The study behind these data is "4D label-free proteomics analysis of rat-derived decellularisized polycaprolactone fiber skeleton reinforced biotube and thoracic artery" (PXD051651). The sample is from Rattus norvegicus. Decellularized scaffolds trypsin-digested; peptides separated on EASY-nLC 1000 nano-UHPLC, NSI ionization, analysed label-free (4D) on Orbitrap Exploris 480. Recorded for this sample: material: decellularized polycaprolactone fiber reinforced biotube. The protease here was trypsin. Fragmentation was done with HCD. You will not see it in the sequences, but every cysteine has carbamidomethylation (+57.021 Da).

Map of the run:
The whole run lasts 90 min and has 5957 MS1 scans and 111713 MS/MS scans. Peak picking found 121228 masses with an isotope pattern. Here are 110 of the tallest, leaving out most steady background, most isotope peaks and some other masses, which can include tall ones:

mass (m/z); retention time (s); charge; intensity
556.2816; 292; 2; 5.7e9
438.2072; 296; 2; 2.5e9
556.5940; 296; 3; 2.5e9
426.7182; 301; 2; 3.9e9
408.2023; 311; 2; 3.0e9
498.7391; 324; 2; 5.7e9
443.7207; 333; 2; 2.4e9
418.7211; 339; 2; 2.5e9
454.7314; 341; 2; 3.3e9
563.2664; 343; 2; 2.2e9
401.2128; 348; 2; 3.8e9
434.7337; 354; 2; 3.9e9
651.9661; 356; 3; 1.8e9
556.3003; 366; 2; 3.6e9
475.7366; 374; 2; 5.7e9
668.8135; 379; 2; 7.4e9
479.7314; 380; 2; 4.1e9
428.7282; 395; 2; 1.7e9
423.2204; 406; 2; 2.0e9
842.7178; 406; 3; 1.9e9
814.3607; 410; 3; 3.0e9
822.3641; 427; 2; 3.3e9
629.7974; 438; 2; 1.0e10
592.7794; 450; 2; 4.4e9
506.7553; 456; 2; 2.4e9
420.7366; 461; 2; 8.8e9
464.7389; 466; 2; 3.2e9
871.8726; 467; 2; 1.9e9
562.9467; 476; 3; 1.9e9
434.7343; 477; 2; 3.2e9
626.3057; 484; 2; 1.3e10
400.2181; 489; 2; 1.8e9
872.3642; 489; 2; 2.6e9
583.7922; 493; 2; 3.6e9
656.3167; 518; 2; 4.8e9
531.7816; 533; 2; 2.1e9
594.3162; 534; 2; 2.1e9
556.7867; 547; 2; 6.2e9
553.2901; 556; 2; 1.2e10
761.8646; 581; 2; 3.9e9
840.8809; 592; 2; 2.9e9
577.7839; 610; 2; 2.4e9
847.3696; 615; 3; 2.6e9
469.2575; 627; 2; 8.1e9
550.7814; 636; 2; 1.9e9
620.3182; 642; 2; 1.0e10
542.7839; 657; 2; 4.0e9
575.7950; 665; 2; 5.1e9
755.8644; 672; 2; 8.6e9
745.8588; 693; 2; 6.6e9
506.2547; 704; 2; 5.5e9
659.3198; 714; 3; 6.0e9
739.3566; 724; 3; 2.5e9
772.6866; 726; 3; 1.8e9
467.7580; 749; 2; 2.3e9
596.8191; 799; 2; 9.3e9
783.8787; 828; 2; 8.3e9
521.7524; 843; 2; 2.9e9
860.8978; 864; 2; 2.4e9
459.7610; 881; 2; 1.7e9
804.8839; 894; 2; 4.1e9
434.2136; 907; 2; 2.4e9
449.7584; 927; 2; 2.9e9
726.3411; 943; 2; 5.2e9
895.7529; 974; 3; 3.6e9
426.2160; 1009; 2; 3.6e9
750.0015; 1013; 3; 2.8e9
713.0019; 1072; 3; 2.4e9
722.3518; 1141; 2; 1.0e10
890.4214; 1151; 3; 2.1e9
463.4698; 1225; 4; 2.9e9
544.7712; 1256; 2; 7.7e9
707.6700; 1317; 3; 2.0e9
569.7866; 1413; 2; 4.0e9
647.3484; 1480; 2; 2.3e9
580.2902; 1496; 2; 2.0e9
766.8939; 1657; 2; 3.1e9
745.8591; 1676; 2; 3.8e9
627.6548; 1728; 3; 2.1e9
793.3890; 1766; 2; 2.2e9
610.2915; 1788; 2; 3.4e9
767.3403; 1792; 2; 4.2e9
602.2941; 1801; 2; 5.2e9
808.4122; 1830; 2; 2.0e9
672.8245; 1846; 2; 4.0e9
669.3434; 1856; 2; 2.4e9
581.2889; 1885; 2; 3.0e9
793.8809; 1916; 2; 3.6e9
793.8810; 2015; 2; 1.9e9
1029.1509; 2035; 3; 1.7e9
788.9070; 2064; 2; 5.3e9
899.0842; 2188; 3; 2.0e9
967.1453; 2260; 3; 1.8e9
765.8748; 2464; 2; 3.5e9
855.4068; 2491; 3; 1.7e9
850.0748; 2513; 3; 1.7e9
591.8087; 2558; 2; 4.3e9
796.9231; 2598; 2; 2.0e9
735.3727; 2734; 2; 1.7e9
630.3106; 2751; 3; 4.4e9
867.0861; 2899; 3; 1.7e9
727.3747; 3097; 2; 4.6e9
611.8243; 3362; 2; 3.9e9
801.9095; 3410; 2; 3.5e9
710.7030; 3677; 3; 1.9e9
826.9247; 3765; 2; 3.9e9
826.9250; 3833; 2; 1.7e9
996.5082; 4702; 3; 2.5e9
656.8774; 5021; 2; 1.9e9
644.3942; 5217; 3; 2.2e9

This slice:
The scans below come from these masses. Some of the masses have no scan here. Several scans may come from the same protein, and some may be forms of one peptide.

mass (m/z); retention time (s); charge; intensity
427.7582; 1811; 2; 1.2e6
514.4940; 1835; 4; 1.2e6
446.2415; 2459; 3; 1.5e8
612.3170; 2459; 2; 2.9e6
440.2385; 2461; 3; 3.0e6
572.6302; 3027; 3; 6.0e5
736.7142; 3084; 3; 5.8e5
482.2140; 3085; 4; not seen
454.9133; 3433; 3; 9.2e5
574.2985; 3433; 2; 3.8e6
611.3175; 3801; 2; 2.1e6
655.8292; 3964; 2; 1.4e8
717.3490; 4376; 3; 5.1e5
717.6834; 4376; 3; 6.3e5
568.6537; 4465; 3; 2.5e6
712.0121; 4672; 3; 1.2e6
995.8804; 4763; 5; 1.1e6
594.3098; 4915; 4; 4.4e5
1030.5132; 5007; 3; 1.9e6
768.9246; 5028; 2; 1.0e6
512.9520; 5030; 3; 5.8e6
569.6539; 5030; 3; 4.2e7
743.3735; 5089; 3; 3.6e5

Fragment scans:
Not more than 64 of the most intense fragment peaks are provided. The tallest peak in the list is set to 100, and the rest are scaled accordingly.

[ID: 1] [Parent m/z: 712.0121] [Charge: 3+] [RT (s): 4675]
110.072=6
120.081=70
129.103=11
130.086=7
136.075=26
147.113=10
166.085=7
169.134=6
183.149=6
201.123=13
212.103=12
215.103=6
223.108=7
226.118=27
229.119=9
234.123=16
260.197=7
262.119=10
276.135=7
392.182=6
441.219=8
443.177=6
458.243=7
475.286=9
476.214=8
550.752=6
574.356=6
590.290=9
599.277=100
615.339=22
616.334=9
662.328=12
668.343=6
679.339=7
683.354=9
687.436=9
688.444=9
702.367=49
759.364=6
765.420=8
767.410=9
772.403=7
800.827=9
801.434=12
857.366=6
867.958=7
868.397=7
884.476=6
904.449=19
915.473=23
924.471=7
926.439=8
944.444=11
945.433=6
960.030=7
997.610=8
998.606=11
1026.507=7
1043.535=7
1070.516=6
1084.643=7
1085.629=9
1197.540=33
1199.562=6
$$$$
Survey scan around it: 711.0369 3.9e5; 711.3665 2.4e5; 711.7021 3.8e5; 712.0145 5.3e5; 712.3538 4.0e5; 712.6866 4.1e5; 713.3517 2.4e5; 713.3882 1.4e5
Peptide matches:
1. QMVVLEDEFQNVSPEELK [90%]
From: Glia maturation factor, gamma (Gmfg, A0ABK0LHS7)
Assigned peaks: 120.081 [F immonium], 702.367 [y6], 915.473 [y8], 615.339 [y5], 801.434 [y7], 944.444 [b8], 129.103 [y1-H2O], 147.113 [y1], 441.219 [b4-NH3], 1026.507 [y9-NH3], 458.243 [b4], 260.197 [y2], 1043.535 [y9], 130.086 [y1-NH3], 443.177 [internal-SPEE]

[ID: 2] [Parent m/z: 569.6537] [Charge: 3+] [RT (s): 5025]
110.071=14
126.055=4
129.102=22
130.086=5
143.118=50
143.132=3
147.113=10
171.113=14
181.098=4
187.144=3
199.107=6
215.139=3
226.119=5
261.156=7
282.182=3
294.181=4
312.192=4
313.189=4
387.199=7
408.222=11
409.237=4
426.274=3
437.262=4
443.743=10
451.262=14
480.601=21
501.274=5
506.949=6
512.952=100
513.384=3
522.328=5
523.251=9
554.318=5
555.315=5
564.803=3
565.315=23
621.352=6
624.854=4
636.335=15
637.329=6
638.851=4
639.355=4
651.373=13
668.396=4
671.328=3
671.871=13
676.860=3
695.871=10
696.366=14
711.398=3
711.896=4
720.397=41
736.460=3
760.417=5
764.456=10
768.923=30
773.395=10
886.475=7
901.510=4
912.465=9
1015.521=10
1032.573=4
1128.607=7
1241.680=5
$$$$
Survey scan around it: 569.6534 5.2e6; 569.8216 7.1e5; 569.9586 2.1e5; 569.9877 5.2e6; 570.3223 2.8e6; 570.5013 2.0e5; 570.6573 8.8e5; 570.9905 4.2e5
Peptide matches:
1. GLPPTLLELHLDFNK [99%]
From: Asporin (Aspn, A0A1W2Q6A1)
Assigned peaks: 512.952 [y13+++], 143.118 [a2], 720.397 [y12++], 768.923 [y13++], 129.102 [y1-H2O], 480.601 [y12+++], 636.335 [y5], 171.113 [b2], 110.071 [H immonium], 651.373 [internal-PPTLLE], 671.871 [y11++], 408.222 [y3], 147.113 [y1], 443.743 [y7++], 1015.521 [y8], 773.395 [y6], 523.251 [y4], 1128.607 [y9], 886.475 [y7], 387.199 [y6++], 261.156 [y2], 199.107 [internal-PT], 621.352 [y10++], 130.086 [y1-NH3], 1241.680 [y10], 760.417 [y13-NH3++], 522.328 [internal-PPTLL], 554.318 [internal-PTLLE], 312.192 [internal-PTL], 181.098 [internal-PT-H2O], 294.181 [internal-PTL-H2O], 711.896 [y12-H2O++ M+1], 187.144 [internal-TL-CO], 215.139 [internal-TL], 564.803 [y9++], 711.398 [y12-H2O++]

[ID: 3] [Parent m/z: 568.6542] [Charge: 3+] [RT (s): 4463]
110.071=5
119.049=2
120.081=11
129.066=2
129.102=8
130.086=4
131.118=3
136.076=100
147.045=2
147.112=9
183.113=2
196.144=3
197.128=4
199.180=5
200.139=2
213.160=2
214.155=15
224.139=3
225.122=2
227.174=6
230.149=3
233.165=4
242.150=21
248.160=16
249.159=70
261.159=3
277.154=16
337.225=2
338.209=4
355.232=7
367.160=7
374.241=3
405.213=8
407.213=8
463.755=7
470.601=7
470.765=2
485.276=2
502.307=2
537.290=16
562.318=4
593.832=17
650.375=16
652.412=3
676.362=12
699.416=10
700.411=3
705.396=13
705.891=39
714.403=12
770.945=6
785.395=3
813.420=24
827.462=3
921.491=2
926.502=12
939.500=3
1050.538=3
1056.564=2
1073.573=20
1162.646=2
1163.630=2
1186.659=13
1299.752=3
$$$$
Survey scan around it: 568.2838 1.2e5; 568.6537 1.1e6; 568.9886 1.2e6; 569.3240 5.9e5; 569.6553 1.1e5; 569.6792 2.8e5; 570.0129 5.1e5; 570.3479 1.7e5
Peptide matches:
1. YLQIIFLHNNSITK [99%]
From: Asporin (Aspn, A0A1W2Q6A1)
Assigned peaks: 136.076 [Y immonium], 249.159 [a2], 705.891 [y12-NH3++], 813.420 [y7], 242.150 [internal-LQ], 1073.573 [y9], 593.832 [y10++], 277.154 [b2], 248.160 [y2], 650.375 [y11++], 537.290 [y9++], 214.155 [internal-LQ-CO], 1186.659 [y10], 705.396 [y12-H2O++], 926.502 [y8], 676.362 [y6], 714.403 [y12++], 120.081 [F immonium], 147.112 [y1], 407.213 [y7++], 405.213 [b3], 129.102 [y1-H2O], 355.232 [internal-LQI], 463.755 [y8++], 770.945 [y13++], 227.174 [internal-II], 110.071 [H immonium], 199.180 [internal-II-CO], 233.165 [internal-IF-CO], 130.086 [y1-NH3], 562.318 [y5], 374.241 [internal-IIF], 230.149 [y2-H2O], 261.159 [internal-IF]

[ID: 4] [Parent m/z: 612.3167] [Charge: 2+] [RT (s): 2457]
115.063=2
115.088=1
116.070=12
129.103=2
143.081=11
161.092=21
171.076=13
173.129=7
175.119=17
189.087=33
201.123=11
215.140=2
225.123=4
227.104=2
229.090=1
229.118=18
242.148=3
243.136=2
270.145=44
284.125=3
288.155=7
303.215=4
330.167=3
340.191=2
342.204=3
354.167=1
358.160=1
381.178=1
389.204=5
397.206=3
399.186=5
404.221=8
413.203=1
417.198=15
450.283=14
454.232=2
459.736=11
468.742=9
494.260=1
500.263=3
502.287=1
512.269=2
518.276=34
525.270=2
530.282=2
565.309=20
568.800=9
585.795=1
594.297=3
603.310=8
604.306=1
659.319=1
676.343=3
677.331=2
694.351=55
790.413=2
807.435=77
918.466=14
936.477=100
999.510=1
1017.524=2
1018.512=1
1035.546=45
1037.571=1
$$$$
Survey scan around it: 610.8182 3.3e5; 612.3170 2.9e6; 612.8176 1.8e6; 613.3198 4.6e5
Peptide matches:
1. STVELEDFKR [99%]
From: Asporin (Aspn, A0A1W2Q6A1)
Assigned peaks: 936.477 [y7], 807.435 [y6], 694.351 [y5], 1035.546 [y8], 270.145 [b3-H2O], 518.276 [y8++], 189.087 [b2], 161.092 [a2], 565.309 [y4], 229.118 [internal-VE], 175.119 [y1], 417.198 [b4], 450.283 [y3], 918.466 [y7-H2O], 171.076 [b2-H2O], 459.736 [y7-H2O++], 201.123 [internal-TV], 468.742 [y7++], 568.800 [y9++], 404.221 [y6++], 603.310 [p-H2O++], 288.155 [b3], 173.129 [internal-TV-CO], 389.204 [a4], 399.186 [b4-H2O], 303.215 [y2], 225.123 [internal-EL-H2O], 342.204 [internal-VEL], 330.167 [internal-TVE], 676.343 [y5-H2O], 243.136 [internal-EL], 790.413 [y6-NH3], 677.331 [y5-NH3], 512.269 [b5-H2O], 215.140 [internal-EL-CO], 530.282 [b5], 1018.512 [y8-NH3], 502.287 [a5], 358.160 [internal-LED], 659.319 [b6]

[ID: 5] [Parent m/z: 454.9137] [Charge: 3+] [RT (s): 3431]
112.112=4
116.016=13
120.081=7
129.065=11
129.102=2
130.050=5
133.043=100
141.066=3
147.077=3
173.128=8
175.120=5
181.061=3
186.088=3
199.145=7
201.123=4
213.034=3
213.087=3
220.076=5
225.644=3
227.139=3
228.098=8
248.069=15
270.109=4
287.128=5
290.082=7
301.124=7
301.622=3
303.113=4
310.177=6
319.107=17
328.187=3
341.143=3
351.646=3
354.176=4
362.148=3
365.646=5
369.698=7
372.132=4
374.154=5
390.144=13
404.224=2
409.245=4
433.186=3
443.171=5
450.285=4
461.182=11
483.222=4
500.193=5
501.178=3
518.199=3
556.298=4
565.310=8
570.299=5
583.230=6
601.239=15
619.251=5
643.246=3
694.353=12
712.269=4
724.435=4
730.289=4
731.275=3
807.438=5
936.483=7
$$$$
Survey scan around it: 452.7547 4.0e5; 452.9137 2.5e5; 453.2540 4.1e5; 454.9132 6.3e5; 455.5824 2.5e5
Compared with scan 4, this peptide measures about 139.10 Da heavier. Recurring here: scan 4's y1, y3, y4, y5, y6, y6++ and y7. Moved by the same mass: that scan's b2 to 328.187 (b3 here), b4 to 556.298 (b5 here).
Peptide matches:
1. (+26)-ISTVELEDFKR [85%]
2. another sequence or form [15%]
From: Asporin (Aspn, A0A1W2Q6A1)
Assigned peaks: 694.353 [y5], 565.310 [y4], 936.483 [y7], 199.145 [a2], 120.081 [F immonium], 310.177 [b3-H2O], 807.438 [y6], 175.120 [y1], 556.298 [b5], 409.245 [b4-H2O], 450.285 [y3], 112.112 [a1], 227.139 [b2], 328.187 [b3], 225.644 [y3++], 404.224 [y6++]

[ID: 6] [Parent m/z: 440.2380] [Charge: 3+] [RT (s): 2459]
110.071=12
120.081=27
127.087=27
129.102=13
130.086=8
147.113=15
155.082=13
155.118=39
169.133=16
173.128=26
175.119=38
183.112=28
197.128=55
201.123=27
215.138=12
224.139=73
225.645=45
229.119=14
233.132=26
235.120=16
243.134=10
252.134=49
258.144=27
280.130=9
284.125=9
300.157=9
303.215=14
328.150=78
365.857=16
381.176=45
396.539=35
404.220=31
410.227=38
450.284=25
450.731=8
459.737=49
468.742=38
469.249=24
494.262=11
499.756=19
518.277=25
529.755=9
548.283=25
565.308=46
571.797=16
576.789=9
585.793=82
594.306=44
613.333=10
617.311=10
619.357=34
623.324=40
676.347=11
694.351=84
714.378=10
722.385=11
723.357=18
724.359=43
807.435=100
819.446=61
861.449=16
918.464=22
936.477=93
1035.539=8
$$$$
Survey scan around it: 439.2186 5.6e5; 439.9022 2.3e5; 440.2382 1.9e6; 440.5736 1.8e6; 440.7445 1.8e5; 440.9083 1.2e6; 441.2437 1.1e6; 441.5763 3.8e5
Relative to scan 5, this peptide measures about 44.03 Da lighter. The peaks in common include scan 5's y1, y3, y3++, y4, y5, y6, y6++ and y7.
Peptide matches:
1. IST(-h2o)VELEDFKR [75%]
2. IS(-h2o)TVELEDFKR [10%]
Same sequence; the site is what is uncertain.
From: Asporin (Aspn, A0A1W2Q6A1)
Assigned peaks (first sequence): 807.435 [y6], 936.477 [y7], 694.351 [y5], 459.737 [y7-H2O++], 565.308 [y4], 225.645 [y3++], 594.306 [y10-H2O++], 175.119 [y1], 468.742 [y7++], 404.220 [y6++], 183.112 [b2-H2O], 120.081 [F immonium], 201.123 [b2], 173.128 [a2], 518.277 [y8++], 450.284 [y3], 548.283 [y4-NH3], 918.464 [y7-H2O], 229.119 [internal-VE], 303.215 [y2], 215.138 [internal-EL-CO], 676.347 [y5-H2O], 494.262 [b5-H2O], 243.134 [internal-EL], 1035.539 [y8]

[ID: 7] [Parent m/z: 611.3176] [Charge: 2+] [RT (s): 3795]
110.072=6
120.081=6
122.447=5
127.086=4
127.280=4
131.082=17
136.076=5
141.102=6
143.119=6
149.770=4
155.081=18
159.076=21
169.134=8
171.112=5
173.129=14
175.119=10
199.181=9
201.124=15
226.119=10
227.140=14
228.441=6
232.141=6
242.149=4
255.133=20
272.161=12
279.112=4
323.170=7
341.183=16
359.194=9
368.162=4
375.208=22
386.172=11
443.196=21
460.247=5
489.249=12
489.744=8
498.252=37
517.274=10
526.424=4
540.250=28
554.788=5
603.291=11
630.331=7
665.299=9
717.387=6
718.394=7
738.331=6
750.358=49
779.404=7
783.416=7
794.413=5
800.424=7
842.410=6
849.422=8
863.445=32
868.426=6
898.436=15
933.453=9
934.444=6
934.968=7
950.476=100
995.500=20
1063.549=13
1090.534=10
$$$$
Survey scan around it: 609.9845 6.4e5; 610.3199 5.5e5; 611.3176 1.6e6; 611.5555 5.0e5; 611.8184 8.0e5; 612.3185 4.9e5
Peptide matches:
1. SAISLFNNPMK [99%]
From: Asporin (Aspn, A0A1W2Q6A1)
Assigned peaks: 950.476 [y8], 750.358 [y6], 863.445 [y7], 375.208 [y3], 159.076 [b2], 131.082 [a2], 341.183 [b4-H2O], 201.124 [internal-IS], 173.129 [internal-IS-CO], 489.249 [y4], 272.161 [b3], 603.291 [y5], 359.194 [b4], 933.453 [y8-NH3], 120.081 [F immonium]

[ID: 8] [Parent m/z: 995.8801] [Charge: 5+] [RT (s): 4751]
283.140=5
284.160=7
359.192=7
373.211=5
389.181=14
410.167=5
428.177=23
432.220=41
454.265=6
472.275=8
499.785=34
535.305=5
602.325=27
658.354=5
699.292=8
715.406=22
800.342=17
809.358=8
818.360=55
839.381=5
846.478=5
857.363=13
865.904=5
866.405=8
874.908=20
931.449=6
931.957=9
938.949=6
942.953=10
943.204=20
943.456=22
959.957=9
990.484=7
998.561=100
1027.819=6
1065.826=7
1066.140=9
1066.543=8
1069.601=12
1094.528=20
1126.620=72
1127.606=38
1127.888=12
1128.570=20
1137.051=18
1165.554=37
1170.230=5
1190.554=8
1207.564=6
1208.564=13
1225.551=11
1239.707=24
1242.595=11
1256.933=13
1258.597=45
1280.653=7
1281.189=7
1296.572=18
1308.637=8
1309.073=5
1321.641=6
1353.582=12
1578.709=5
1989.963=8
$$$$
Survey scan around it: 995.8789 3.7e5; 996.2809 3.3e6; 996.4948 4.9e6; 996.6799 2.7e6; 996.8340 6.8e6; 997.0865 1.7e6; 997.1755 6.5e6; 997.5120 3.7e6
Peptide matches: unassigned

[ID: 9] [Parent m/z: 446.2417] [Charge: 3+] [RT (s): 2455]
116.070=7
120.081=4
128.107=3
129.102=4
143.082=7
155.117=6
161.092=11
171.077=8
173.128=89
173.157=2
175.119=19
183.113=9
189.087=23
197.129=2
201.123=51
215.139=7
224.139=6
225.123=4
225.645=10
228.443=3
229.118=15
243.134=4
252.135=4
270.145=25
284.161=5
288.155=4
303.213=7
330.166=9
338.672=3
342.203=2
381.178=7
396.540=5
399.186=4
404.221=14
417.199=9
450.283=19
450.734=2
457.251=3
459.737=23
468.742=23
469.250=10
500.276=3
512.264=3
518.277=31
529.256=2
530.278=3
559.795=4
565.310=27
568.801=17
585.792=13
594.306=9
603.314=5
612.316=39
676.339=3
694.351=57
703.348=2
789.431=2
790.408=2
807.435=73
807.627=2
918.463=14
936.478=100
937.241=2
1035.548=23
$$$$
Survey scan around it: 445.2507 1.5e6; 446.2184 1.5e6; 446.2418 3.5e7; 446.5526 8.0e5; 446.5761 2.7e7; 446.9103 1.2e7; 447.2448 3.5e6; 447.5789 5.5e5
Against scan 5, the neutral mass is about 26.02 Da lighter. Shared peaks include that scan's y1, y3, y3++, y4, y5, y6, y6++ and y7. Shifted by that mass: scan 5's b2 to 201.123, b5 to 530.278.
Peptide matches:
1. ISTVELEDFKR [99%]
From: Asporin (Aspn, A0A1W2Q6A1)
Assigned peaks: 936.478 [y7], 173.128 [a2], 807.435 [y6], 694.351 [y5], 201.123 [b2], 612.316 [y10++], 518.277 [y8++], 565.310 [y4], 270.145 [internal-STV-H2O], 468.742 [y7++], 459.737 [y7-H2O++], 1035.548 [y8], 189.087 [internal-ST], 175.119 [y1], 450.283 [y3], 568.801 [y9++], 229.118 [internal-VE], 404.221 [y6++], 918.463 [y7-H2O], 161.092 [internal-ST-CO], 225.645 [y3++], 417.199 [internal-STVE], 330.166 [internal-TVE], 183.113 [b2-H2O], 171.077 [internal-ST-H2O], 215.139 [internal-EL-CO], 303.213 [y2], 603.314 [y10-H2O++], 284.161 [b3-H2O], 225.123 [internal-EL-H2O], 559.795 [y9-H2O++], 243.134 [internal-EL], 288.155 [internal-STV], 120.081 [F immonium], 338.672 [y5-H2O++], 530.278 [b5], 676.339 [y5-H2O], 790.408 [y6-NH3], 342.203 [internal-VEL], 789.431 [y6-H2O]

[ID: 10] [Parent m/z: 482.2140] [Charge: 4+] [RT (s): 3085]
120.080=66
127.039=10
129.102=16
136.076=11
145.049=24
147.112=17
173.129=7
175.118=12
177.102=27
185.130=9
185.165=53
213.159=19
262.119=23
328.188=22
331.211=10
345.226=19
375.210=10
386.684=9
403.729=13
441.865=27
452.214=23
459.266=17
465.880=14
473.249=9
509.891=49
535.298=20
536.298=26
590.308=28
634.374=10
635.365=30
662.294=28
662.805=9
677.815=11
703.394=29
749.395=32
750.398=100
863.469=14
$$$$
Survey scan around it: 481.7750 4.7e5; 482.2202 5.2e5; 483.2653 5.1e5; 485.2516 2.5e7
Peptide matches: no peptide assigned

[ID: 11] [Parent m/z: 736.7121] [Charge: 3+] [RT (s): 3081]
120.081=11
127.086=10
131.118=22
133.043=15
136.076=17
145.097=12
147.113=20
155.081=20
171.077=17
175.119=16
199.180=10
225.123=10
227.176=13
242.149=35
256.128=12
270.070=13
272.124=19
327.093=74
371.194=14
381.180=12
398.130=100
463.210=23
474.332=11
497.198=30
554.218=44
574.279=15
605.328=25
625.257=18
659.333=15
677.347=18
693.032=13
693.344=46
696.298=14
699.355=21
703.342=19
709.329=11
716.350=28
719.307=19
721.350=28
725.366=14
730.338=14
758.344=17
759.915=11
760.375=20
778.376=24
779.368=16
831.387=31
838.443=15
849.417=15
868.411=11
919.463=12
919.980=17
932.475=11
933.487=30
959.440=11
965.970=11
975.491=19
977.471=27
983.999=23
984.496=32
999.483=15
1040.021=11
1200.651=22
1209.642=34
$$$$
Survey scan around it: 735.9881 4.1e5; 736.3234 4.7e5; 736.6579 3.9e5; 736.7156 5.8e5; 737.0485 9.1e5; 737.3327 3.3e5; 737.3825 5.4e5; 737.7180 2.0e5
Peptide matches:
1. IQEYSHLQPGDHLTDITLK [80%]
2. another sequence or form [20%]
From: Lysine--tRNA ligase (Kars1, Q5XIM7), if the peptide is right
Assigned peaks: 242.149 [b2], 1209.642 [y11], 984.496 [y17++ M+1], 605.328 [y11++], 983.999 [y17++], 147.113 [y1], 975.491 [y17-NH3++], 703.342 [b12++], 136.076 [Y immonium], 758.344 [b6], 999.483 [b8], 371.194 [b3], 919.463 [y16++], 965.970 [b17-H2O++], 474.332 [y4], 225.123 [b2-NH3]

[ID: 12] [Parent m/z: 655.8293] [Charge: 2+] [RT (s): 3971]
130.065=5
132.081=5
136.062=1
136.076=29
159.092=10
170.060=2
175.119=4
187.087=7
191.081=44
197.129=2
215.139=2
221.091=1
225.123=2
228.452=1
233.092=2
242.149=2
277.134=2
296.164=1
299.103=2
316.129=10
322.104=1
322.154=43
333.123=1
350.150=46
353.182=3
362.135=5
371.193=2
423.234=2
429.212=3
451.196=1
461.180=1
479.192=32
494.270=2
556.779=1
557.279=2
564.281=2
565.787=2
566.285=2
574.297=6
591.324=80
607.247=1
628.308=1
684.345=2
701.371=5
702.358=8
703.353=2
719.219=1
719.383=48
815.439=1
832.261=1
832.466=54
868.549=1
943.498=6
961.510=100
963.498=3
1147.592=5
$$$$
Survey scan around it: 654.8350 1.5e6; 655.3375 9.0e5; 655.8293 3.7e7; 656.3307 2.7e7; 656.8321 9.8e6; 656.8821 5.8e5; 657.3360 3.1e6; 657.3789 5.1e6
Peptide matches:
1. YWEIQPATFR [99%]
From: Asporin (Aspn, A0A1W2Q6A1)
Assigned peaks: 961.510 [y8], 591.324 [y5], 832.466 [y7], 719.383 [y6], 350.150 [b2], 322.154 [a2], 479.192 [b3], 136.076 [Y immonium], 316.129 [internal-WE], 159.092 [W immonium], 702.358 [y6-NH3], 574.297 [y9++], 943.498 [y8-H2O], 701.371 [y6-H2O], 1147.592 [y9], 175.119 [y1], 429.212 [internal-WEI], 353.182 [internal-EIQ-H2O], 242.149 [internal-IQ], 566.285 [y9-NH3++ M+1], 565.787 [y9-NH3++], 494.270 [y4], 371.193 [internal-EIQ], 423.234 [y3], 815.439 [y7-NH3], 461.180 [b3-H2O], 451.196 [a3], 296.164 [y5++]

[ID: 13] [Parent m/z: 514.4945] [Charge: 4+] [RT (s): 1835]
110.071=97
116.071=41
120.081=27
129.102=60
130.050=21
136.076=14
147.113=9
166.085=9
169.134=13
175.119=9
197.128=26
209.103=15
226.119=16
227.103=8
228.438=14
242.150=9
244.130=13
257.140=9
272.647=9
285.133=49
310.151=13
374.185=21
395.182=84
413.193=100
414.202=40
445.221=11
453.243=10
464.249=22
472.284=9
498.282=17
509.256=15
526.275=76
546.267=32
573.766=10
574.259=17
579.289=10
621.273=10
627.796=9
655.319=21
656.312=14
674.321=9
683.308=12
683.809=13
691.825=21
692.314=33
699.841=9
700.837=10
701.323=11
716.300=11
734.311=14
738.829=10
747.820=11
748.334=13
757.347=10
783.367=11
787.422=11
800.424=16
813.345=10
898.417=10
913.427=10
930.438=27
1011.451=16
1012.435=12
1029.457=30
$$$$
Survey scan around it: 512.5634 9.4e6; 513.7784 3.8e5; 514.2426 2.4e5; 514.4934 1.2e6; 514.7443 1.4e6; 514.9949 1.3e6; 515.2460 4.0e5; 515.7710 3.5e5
Peptide matches: unknown

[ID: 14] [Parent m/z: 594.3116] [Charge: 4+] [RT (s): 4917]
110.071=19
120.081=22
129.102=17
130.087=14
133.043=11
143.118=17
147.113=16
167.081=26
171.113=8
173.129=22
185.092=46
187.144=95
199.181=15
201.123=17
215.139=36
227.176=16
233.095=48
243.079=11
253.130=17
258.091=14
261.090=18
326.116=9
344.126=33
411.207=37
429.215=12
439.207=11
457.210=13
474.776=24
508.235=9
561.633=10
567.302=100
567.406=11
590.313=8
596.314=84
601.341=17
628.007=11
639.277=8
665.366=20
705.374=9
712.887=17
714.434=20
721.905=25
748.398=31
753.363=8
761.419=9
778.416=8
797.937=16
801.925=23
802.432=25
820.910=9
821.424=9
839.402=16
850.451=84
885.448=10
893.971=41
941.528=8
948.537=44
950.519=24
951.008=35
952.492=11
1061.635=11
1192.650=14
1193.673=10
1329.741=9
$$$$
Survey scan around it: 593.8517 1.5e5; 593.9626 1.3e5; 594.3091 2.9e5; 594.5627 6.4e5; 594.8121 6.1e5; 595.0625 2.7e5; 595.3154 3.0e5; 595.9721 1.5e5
Peptide matches:
1. EMTLLSPCLHMLPHLHFGLK [99%]
From: Lysine--tRNA ligase (Kars1, Q5XIM7)
Assigned peaks: 567.302 [y14+++], 187.144 [internal-TL-CO], 596.314 [y15+++], 850.451 [y14++], 233.095 [a2], 185.092 [internal-SP], 948.537 [y8], 893.971 [y15++], 215.139 [internal-TL], 344.126 [b3-H2O], 167.081 [internal-SP-H2O], 721.905 [y12++], 802.432 [y13++ M+1], 474.776 [y8++], 950.519 [y16++], 801.925 [y13++], 120.081 [F immonium], 665.366 [y11++], 714.434 [y6], 110.071 [H immonium], 261.090 [b2], 143.118 [internal-GL-CO], 201.123 [y5+++], 601.341 [y5], 129.102 [y1-H2O], 147.113 [y1], 227.176 [internal-LL], 199.181 [internal-LL-CO], 130.087 [y1-NH3], 1192.650 [y10], 258.091 [internal-PC], 457.210 [b4-H2O], 133.043 [C(cam) immonium], 243.079 [b2-H2O], 1061.635 [y9], 885.448 [y15-NH3++], 705.374 [y18+++], 508.235 [internal-PCLH], 1329.741 [y11], 171.113 [internal-GL], 753.363 [b13-H2O++], 639.277 [internal-PCLHM]

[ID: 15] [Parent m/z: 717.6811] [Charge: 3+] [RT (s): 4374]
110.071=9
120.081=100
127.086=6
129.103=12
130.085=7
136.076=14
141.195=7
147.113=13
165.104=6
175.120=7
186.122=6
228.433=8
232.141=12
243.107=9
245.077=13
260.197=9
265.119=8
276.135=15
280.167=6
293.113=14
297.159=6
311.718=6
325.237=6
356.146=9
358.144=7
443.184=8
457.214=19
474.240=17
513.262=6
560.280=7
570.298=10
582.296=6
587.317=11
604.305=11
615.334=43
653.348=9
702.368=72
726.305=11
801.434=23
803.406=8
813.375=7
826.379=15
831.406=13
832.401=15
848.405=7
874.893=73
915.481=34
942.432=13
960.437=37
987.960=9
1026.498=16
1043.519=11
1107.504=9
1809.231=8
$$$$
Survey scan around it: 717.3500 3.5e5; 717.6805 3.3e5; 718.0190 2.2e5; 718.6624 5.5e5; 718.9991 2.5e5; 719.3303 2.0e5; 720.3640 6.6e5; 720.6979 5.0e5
Peptide matches:
1. QM(ox)VVLEDEFQNVSPEELK picked at isotope +1 [99%]
From: Glia maturation factor, gamma (Gmfg, A0ABK0LHS7)
Assigned peaks: 120.081 [F immonium], 702.368 [y6], 615.334 [y5], 960.437 [b8], 915.481 [y8], 801.434 [y7], 457.214 [b4-NH3], 474.240 [b4], 1026.498 [y9-NH3], 276.135 [internal-FQ], 147.113 [y1], 942.432 [b8-H2O], 245.077 [internal-ED], 129.103 [y1-H2O], 587.317 [b5], 570.298 [b5-NH3], 260.197 [y2], 356.146 [internal-PEE], 1107.504 [b9], 243.107 [internal-QN], 813.375 [b7-H2O], 130.085 [y1-NH3], 358.144 [b3-NH3], 513.262 [y9-H2O++], 186.122 [y3-H2O++]

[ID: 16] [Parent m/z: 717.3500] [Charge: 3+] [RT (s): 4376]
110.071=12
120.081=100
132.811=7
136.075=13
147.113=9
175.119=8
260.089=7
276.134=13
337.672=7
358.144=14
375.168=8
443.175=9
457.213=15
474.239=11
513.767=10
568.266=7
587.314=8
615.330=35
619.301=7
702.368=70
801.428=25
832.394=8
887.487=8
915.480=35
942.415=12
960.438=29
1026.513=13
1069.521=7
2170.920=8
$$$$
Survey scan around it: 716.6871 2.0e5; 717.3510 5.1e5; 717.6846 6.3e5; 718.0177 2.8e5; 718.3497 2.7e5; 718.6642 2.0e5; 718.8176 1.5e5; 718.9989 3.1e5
Against scan 1, the neutral mass is about 16.01 Da heavier. The peaks in common include scan 1's y1, y5, y6, y7 and y8. Shifted by that mass: that scan's b8 to 960.438.
Peptide matches:
1. QM(ox)VVLEDEFQNVSPEELK [99%]
From: Glia maturation factor, gamma (Gmfg, A0ABK0LHS7)
Assigned peaks: 120.081 [F immonium], 702.368 [y6], 915.480 [y8], 615.330 [y5], 960.438 [b8], 801.428 [y7], 457.213 [b4-NH3], 358.144 [b3-NH3], 1026.513 [y9-NH3], 276.134 [internal-FQ], 942.415 [b8-H2O], 474.239 [b4], 513.767 [y9-NH3++], 147.113 [y1], 443.175 [internal-SPEE], 375.168 [b3], 587.314 [b5]

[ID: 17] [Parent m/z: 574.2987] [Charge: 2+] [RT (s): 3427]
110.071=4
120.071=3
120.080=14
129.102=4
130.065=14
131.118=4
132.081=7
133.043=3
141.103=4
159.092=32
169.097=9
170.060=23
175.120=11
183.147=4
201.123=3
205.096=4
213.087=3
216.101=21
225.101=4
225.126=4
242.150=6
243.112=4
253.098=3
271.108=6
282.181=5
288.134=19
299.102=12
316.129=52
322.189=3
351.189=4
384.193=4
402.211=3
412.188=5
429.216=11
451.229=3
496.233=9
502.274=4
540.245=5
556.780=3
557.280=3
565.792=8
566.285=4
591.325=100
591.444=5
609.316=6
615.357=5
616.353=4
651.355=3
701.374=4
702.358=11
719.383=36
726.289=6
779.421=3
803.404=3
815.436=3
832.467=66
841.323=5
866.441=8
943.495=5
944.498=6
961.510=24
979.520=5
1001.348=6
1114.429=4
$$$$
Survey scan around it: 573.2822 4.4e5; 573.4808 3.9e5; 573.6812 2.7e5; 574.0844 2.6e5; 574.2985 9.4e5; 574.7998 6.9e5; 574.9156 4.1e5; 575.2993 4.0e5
Relative to scan 12, this peptide measures about 163.06 Da lighter. Recurring here: scan 12's y1, y5, y6, y7 and y8. Moved by the same mass: scan 12's b3 to 316.129 (b2 here).
Peptide matches:
1. WEIQPATFR [99%]
From: Asporin (Aspn, A0A1W2Q6A1)
Assigned peaks: 591.325 [y5], 832.467 [y7], 316.129 [b2], 719.383 [y6], 159.092 [W immonium], 961.510 [y8], 288.134 [a2], 120.080 [F immonium], 175.120 [y1], 429.216 [b3], 702.358 [y6-NH3], 169.097 [internal-PA], 242.150 [internal-IQ], 944.498 [y8-H2O M+1], 943.495 [y8-H2O], 540.245 [b4-NH3], 141.103 [internal-PA-CO], 701.374 [y6-H2O], 351.189 [y6-H2O++], 815.436 [y7-NH3], 322.189 [y2]

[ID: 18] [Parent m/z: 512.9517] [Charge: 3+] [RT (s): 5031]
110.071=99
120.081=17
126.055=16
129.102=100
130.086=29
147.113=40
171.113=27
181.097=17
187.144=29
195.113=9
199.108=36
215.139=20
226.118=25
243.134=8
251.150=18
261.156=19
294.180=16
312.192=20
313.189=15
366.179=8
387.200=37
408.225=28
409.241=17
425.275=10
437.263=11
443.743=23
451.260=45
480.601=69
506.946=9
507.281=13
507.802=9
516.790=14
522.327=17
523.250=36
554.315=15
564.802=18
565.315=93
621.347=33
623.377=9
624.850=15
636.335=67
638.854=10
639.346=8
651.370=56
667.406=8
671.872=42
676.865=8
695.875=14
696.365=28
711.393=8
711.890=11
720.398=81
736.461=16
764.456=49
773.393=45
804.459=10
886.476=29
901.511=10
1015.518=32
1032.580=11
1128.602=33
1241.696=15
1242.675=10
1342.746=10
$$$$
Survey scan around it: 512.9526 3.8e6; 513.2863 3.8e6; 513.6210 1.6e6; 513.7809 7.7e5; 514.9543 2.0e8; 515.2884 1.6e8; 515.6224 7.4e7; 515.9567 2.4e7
Relative to scan 2, the neutral mass is about 170.11 Da lighter. The two peak together, so the shorter may have broken off the longer in the ion source. Recurring here: that scan's y8, y9, y9++, y10, y10++, y11++, y12++ and y12+++.
Peptide matches:
1. PPTLLELHLDFNK [99%]
From: Asporin (Aspn, A0A1W2Q6A1)
Assigned peaks: 129.102 [y1-H2O], 110.071 [H immonium], 565.315 [b10++], 720.398 [y12++], 480.601 [y12+++], 636.335 [y5], 651.370 [b6], 764.456 [b7], 773.393 [y6], 451.260 [b8++], 671.872 [y11++], 147.113 [y1], 387.200 [y6++], 199.108 [internal-PT], 523.250 [y4], 1128.602 [y9], 621.347 [y10++], 1015.518 [y8], 130.086 [y1-NH3], 886.476 [y7], 187.144 [internal-TL-CO], 408.225 [y3], 171.113 [internal-PT-CO], 443.743 [y7++], 312.192 [internal-PTL], 215.139 [internal-TL], 261.156 [y2], 251.150 [internal-LH], 564.802 [y9++], 409.241 [b4], 181.097 [internal-PT-H2O], 522.327 [b5], 120.081 [F immonium], 736.461 [a7], 294.180 [internal-PTL-H2O], 554.315 [internal-PTLLE], 1241.696 [y10], 695.875 [b12++], 507.281 [p-NH3+++], 711.890 [y12-NH3++], 638.854 [b11++], 901.511 [b8], 1342.746 [y11], 425.275 [internal-PTLL], 195.113 [b2], 623.377 [a6], 506.946 [p-H2O+++], 507.802 [b9++], 366.179 [internal-HLD], 243.134 [internal-LE], 711.393 [y12-H2O++], 667.406 [internal-PTLLEL]

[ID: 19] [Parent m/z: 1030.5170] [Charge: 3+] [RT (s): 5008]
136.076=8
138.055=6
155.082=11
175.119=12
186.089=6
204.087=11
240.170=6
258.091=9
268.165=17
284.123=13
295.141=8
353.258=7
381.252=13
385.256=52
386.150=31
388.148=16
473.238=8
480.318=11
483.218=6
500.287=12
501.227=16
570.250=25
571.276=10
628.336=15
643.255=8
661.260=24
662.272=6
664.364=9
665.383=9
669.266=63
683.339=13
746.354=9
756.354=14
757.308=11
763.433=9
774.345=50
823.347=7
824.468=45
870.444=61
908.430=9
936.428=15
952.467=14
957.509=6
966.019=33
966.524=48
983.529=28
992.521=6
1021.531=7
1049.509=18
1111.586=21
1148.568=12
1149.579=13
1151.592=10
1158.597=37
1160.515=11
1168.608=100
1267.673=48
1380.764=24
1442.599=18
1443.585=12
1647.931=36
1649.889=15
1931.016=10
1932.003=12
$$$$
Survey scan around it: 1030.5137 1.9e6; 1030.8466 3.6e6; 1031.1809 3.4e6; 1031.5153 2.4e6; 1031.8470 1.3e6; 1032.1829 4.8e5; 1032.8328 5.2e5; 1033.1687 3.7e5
Peptide matches:
1. DSQGLCIPCQPGEPGLLVGQINQQDPLR [90%]
From: Long-chain fatty acid transport protein 1 (Slc27a1, P97849)
Assigned peaks: 1168.608 [y10], 669.266 [internal-PCQPGE], 870.444 [y7], 385.256 [y3], 774.345 [b7], 966.524 [y18++ M+1], 1267.673 [y11], 824.468 [y15++], 1158.597 [y21++], 1647.931 [y15], 966.019 [y18++], 386.150 [internal-PCQ], 983.529 [y8], 661.260 [b6], 1380.764 [y12], 1111.586 [y9], 1442.599 [b13], 268.165 [internal-PGL], 388.148 [b4], 501.227 [b5], 628.336 [y5], 284.123 [internal-PGE], 1149.579 [y21-H2O++], 381.252 [internal-PGLL], 1932.003 [y18 M+1], 500.287 [y4], 175.119 [y1], 155.082 [internal-PG], 757.308 [b7-NH3], 480.318 [internal-PGLLV], 1151.592 [y10-NH3], 1931.016 [y18], 258.091 [internal-PC], 746.354 [a7], 643.255 [b6-H2O], 473.238 [a5], 1021.531 [y19-NH3++], 957.509 [y18-NH3++], 186.089 [internal-QG], 483.218 [b5-H2O]

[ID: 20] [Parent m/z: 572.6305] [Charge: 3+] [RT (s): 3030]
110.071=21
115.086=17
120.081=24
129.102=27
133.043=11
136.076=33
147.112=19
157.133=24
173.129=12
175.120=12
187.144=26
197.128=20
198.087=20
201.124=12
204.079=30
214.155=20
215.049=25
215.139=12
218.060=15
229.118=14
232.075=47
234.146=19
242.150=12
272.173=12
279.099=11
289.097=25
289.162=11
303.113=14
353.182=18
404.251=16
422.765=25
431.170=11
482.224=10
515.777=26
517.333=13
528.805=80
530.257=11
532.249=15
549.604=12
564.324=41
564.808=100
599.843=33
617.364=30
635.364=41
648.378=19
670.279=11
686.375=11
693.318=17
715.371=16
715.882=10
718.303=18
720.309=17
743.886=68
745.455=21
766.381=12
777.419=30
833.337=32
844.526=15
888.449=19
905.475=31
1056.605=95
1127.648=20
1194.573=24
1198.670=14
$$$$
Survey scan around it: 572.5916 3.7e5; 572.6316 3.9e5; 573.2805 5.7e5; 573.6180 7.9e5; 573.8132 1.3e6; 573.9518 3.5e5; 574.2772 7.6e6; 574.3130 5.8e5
Peptide matches:
1. ALVTHPGISFYEEPR [90%]
From: General transcription factor 3C polypeptide 1 (Gtf3c1, Q63505)
Assigned peaks: 136.076 [Y immonium], 1194.573 [y10], 120.081 [F immonium], 157.133 [a2], 110.071 [H immonium], 693.318 [y5], 175.120 [y1], 766.381 [y13++], 272.173 [y2], 530.257 [y4]
Probably co-isolated: ACGCAAAPDVKELLSR (3+, m/z 573.28): 232.075 [b2], 289.097 [b3], 617.364 [y5], 745.455 [y6], 844.526 [y7], 1056.605 [y9], 1127.648 [y10]

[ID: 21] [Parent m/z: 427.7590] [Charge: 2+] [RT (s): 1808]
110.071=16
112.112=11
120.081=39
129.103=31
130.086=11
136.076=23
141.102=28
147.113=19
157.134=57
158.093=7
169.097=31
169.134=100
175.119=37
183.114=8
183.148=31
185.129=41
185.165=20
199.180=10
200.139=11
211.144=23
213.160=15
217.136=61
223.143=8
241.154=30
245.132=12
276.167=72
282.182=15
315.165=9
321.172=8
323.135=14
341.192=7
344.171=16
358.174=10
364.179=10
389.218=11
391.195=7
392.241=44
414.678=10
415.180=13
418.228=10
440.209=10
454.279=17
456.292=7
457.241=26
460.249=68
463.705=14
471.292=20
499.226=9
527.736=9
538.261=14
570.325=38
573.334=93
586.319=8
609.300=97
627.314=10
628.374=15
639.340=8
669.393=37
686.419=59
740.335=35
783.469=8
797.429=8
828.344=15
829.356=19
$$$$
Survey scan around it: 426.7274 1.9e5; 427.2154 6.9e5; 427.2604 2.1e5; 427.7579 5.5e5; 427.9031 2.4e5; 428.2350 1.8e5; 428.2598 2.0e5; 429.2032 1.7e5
Peptide matches:
1. APLLAVDR [99%]
From: Phospholipid-transporting ATPase ABCA3 (Abca3, A0A0G2K1Q8)
Assigned peaks: 573.334 [y5], 460.249 [y4], 686.419 [y6], 392.241 [y7++], 669.393 [y6-NH3], 175.119 [y1], 169.097 [b2], 141.102 [a2], 282.182 [b3], 389.218 [y3], 783.469 [y7], 158.093 [y1-NH3]
Probably co-isolated: LMAFDTR (2+, m/z 427.21): 245.132 [b2], 276.167 [y2], 391.195 [y3], 538.261 [y4], 609.300 [y5], 740.335 [y6]

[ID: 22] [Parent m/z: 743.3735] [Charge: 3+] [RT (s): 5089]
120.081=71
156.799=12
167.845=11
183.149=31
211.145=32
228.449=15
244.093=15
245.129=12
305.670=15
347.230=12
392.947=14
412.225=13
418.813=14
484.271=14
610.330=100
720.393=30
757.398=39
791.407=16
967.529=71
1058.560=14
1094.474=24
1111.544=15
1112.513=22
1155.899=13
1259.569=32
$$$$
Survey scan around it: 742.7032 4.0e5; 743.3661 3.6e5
Peptide matches:
1. ETEGWHTASLFPLFPSPGPR picked at isotope +2 [60%]
2. another sequence or form [40%]
From: Phospholipid-transporting ATPase ABCA3 (Abca3, A0A0G2K1Q8), if the peptide is right
Assigned peaks: 610.330 [y6], 120.081 [F immonium], 967.529 [y9], 757.398 [y7], 211.145 [internal-PL], 1259.569 [b11], 183.149 [internal-PL-CO], 305.670 [y6++], 484.271 [y9++], 245.129 [internal-FP]

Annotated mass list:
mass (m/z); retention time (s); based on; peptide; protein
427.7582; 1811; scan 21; APLLAVDR; Abca3
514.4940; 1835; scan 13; not assigned; -
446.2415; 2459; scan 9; ISTVELEDFKR; Aspn
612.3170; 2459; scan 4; STVELEDFKR; Aspn
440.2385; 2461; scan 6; IST(-h2o)VELEDFKR (site uncertain); Aspn
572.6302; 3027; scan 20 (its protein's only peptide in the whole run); ALVTHPGISFYEEPR; Gtf3c1 (rests on one peptide)
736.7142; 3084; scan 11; IQEYSHLQPGDHLTDITLK (uncertain); Kars1, if the peptide is right
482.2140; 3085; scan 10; not assigned; -
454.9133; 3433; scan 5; (+26)-ISTVELEDFKR; Aspn
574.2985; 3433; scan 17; WEIQPATFR; Aspn
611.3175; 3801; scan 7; SAISLFNNPMK; Aspn
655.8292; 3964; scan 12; YWEIQPATFR; Aspn
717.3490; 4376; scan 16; QM(ox)VVLEDEFQNVSPEELK; Gmfg
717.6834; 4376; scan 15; QM(ox)VVLEDEFQNVSPEELK picked at isotope +1; Gmfg
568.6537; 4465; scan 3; YLQIIFLHNNSITK; Aspn
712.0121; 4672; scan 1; QMVVLEDEFQNVSPEELK; Gmfg
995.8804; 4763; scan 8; not assigned; -
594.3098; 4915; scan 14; EMTLLSPCLHMLPHLHFGLK; Kars1
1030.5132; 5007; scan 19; DSQGLCIPCQPGEPGLLVGQINQQDPLR; Slc27a1
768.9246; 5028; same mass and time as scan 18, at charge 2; PPTLLELHLDFNK; Aspn
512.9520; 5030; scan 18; PPTLLELHLDFNK; Aspn
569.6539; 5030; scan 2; GLPPTLLELHLDFNK; Aspn
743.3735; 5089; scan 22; ETEGWHTASLFPLFPSPGPR picked at isotope +2 (uncertain); Abca3, if the peptide is right

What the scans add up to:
- Scans 2, 3, 4, 5, 6, 7, 9, 12, 17 and 18: 8 peptides of Asporin (Aspn, A0A1W2Q6A1). These scans cover residues 243-268, 318-331 and 350-370 of its 385 residues.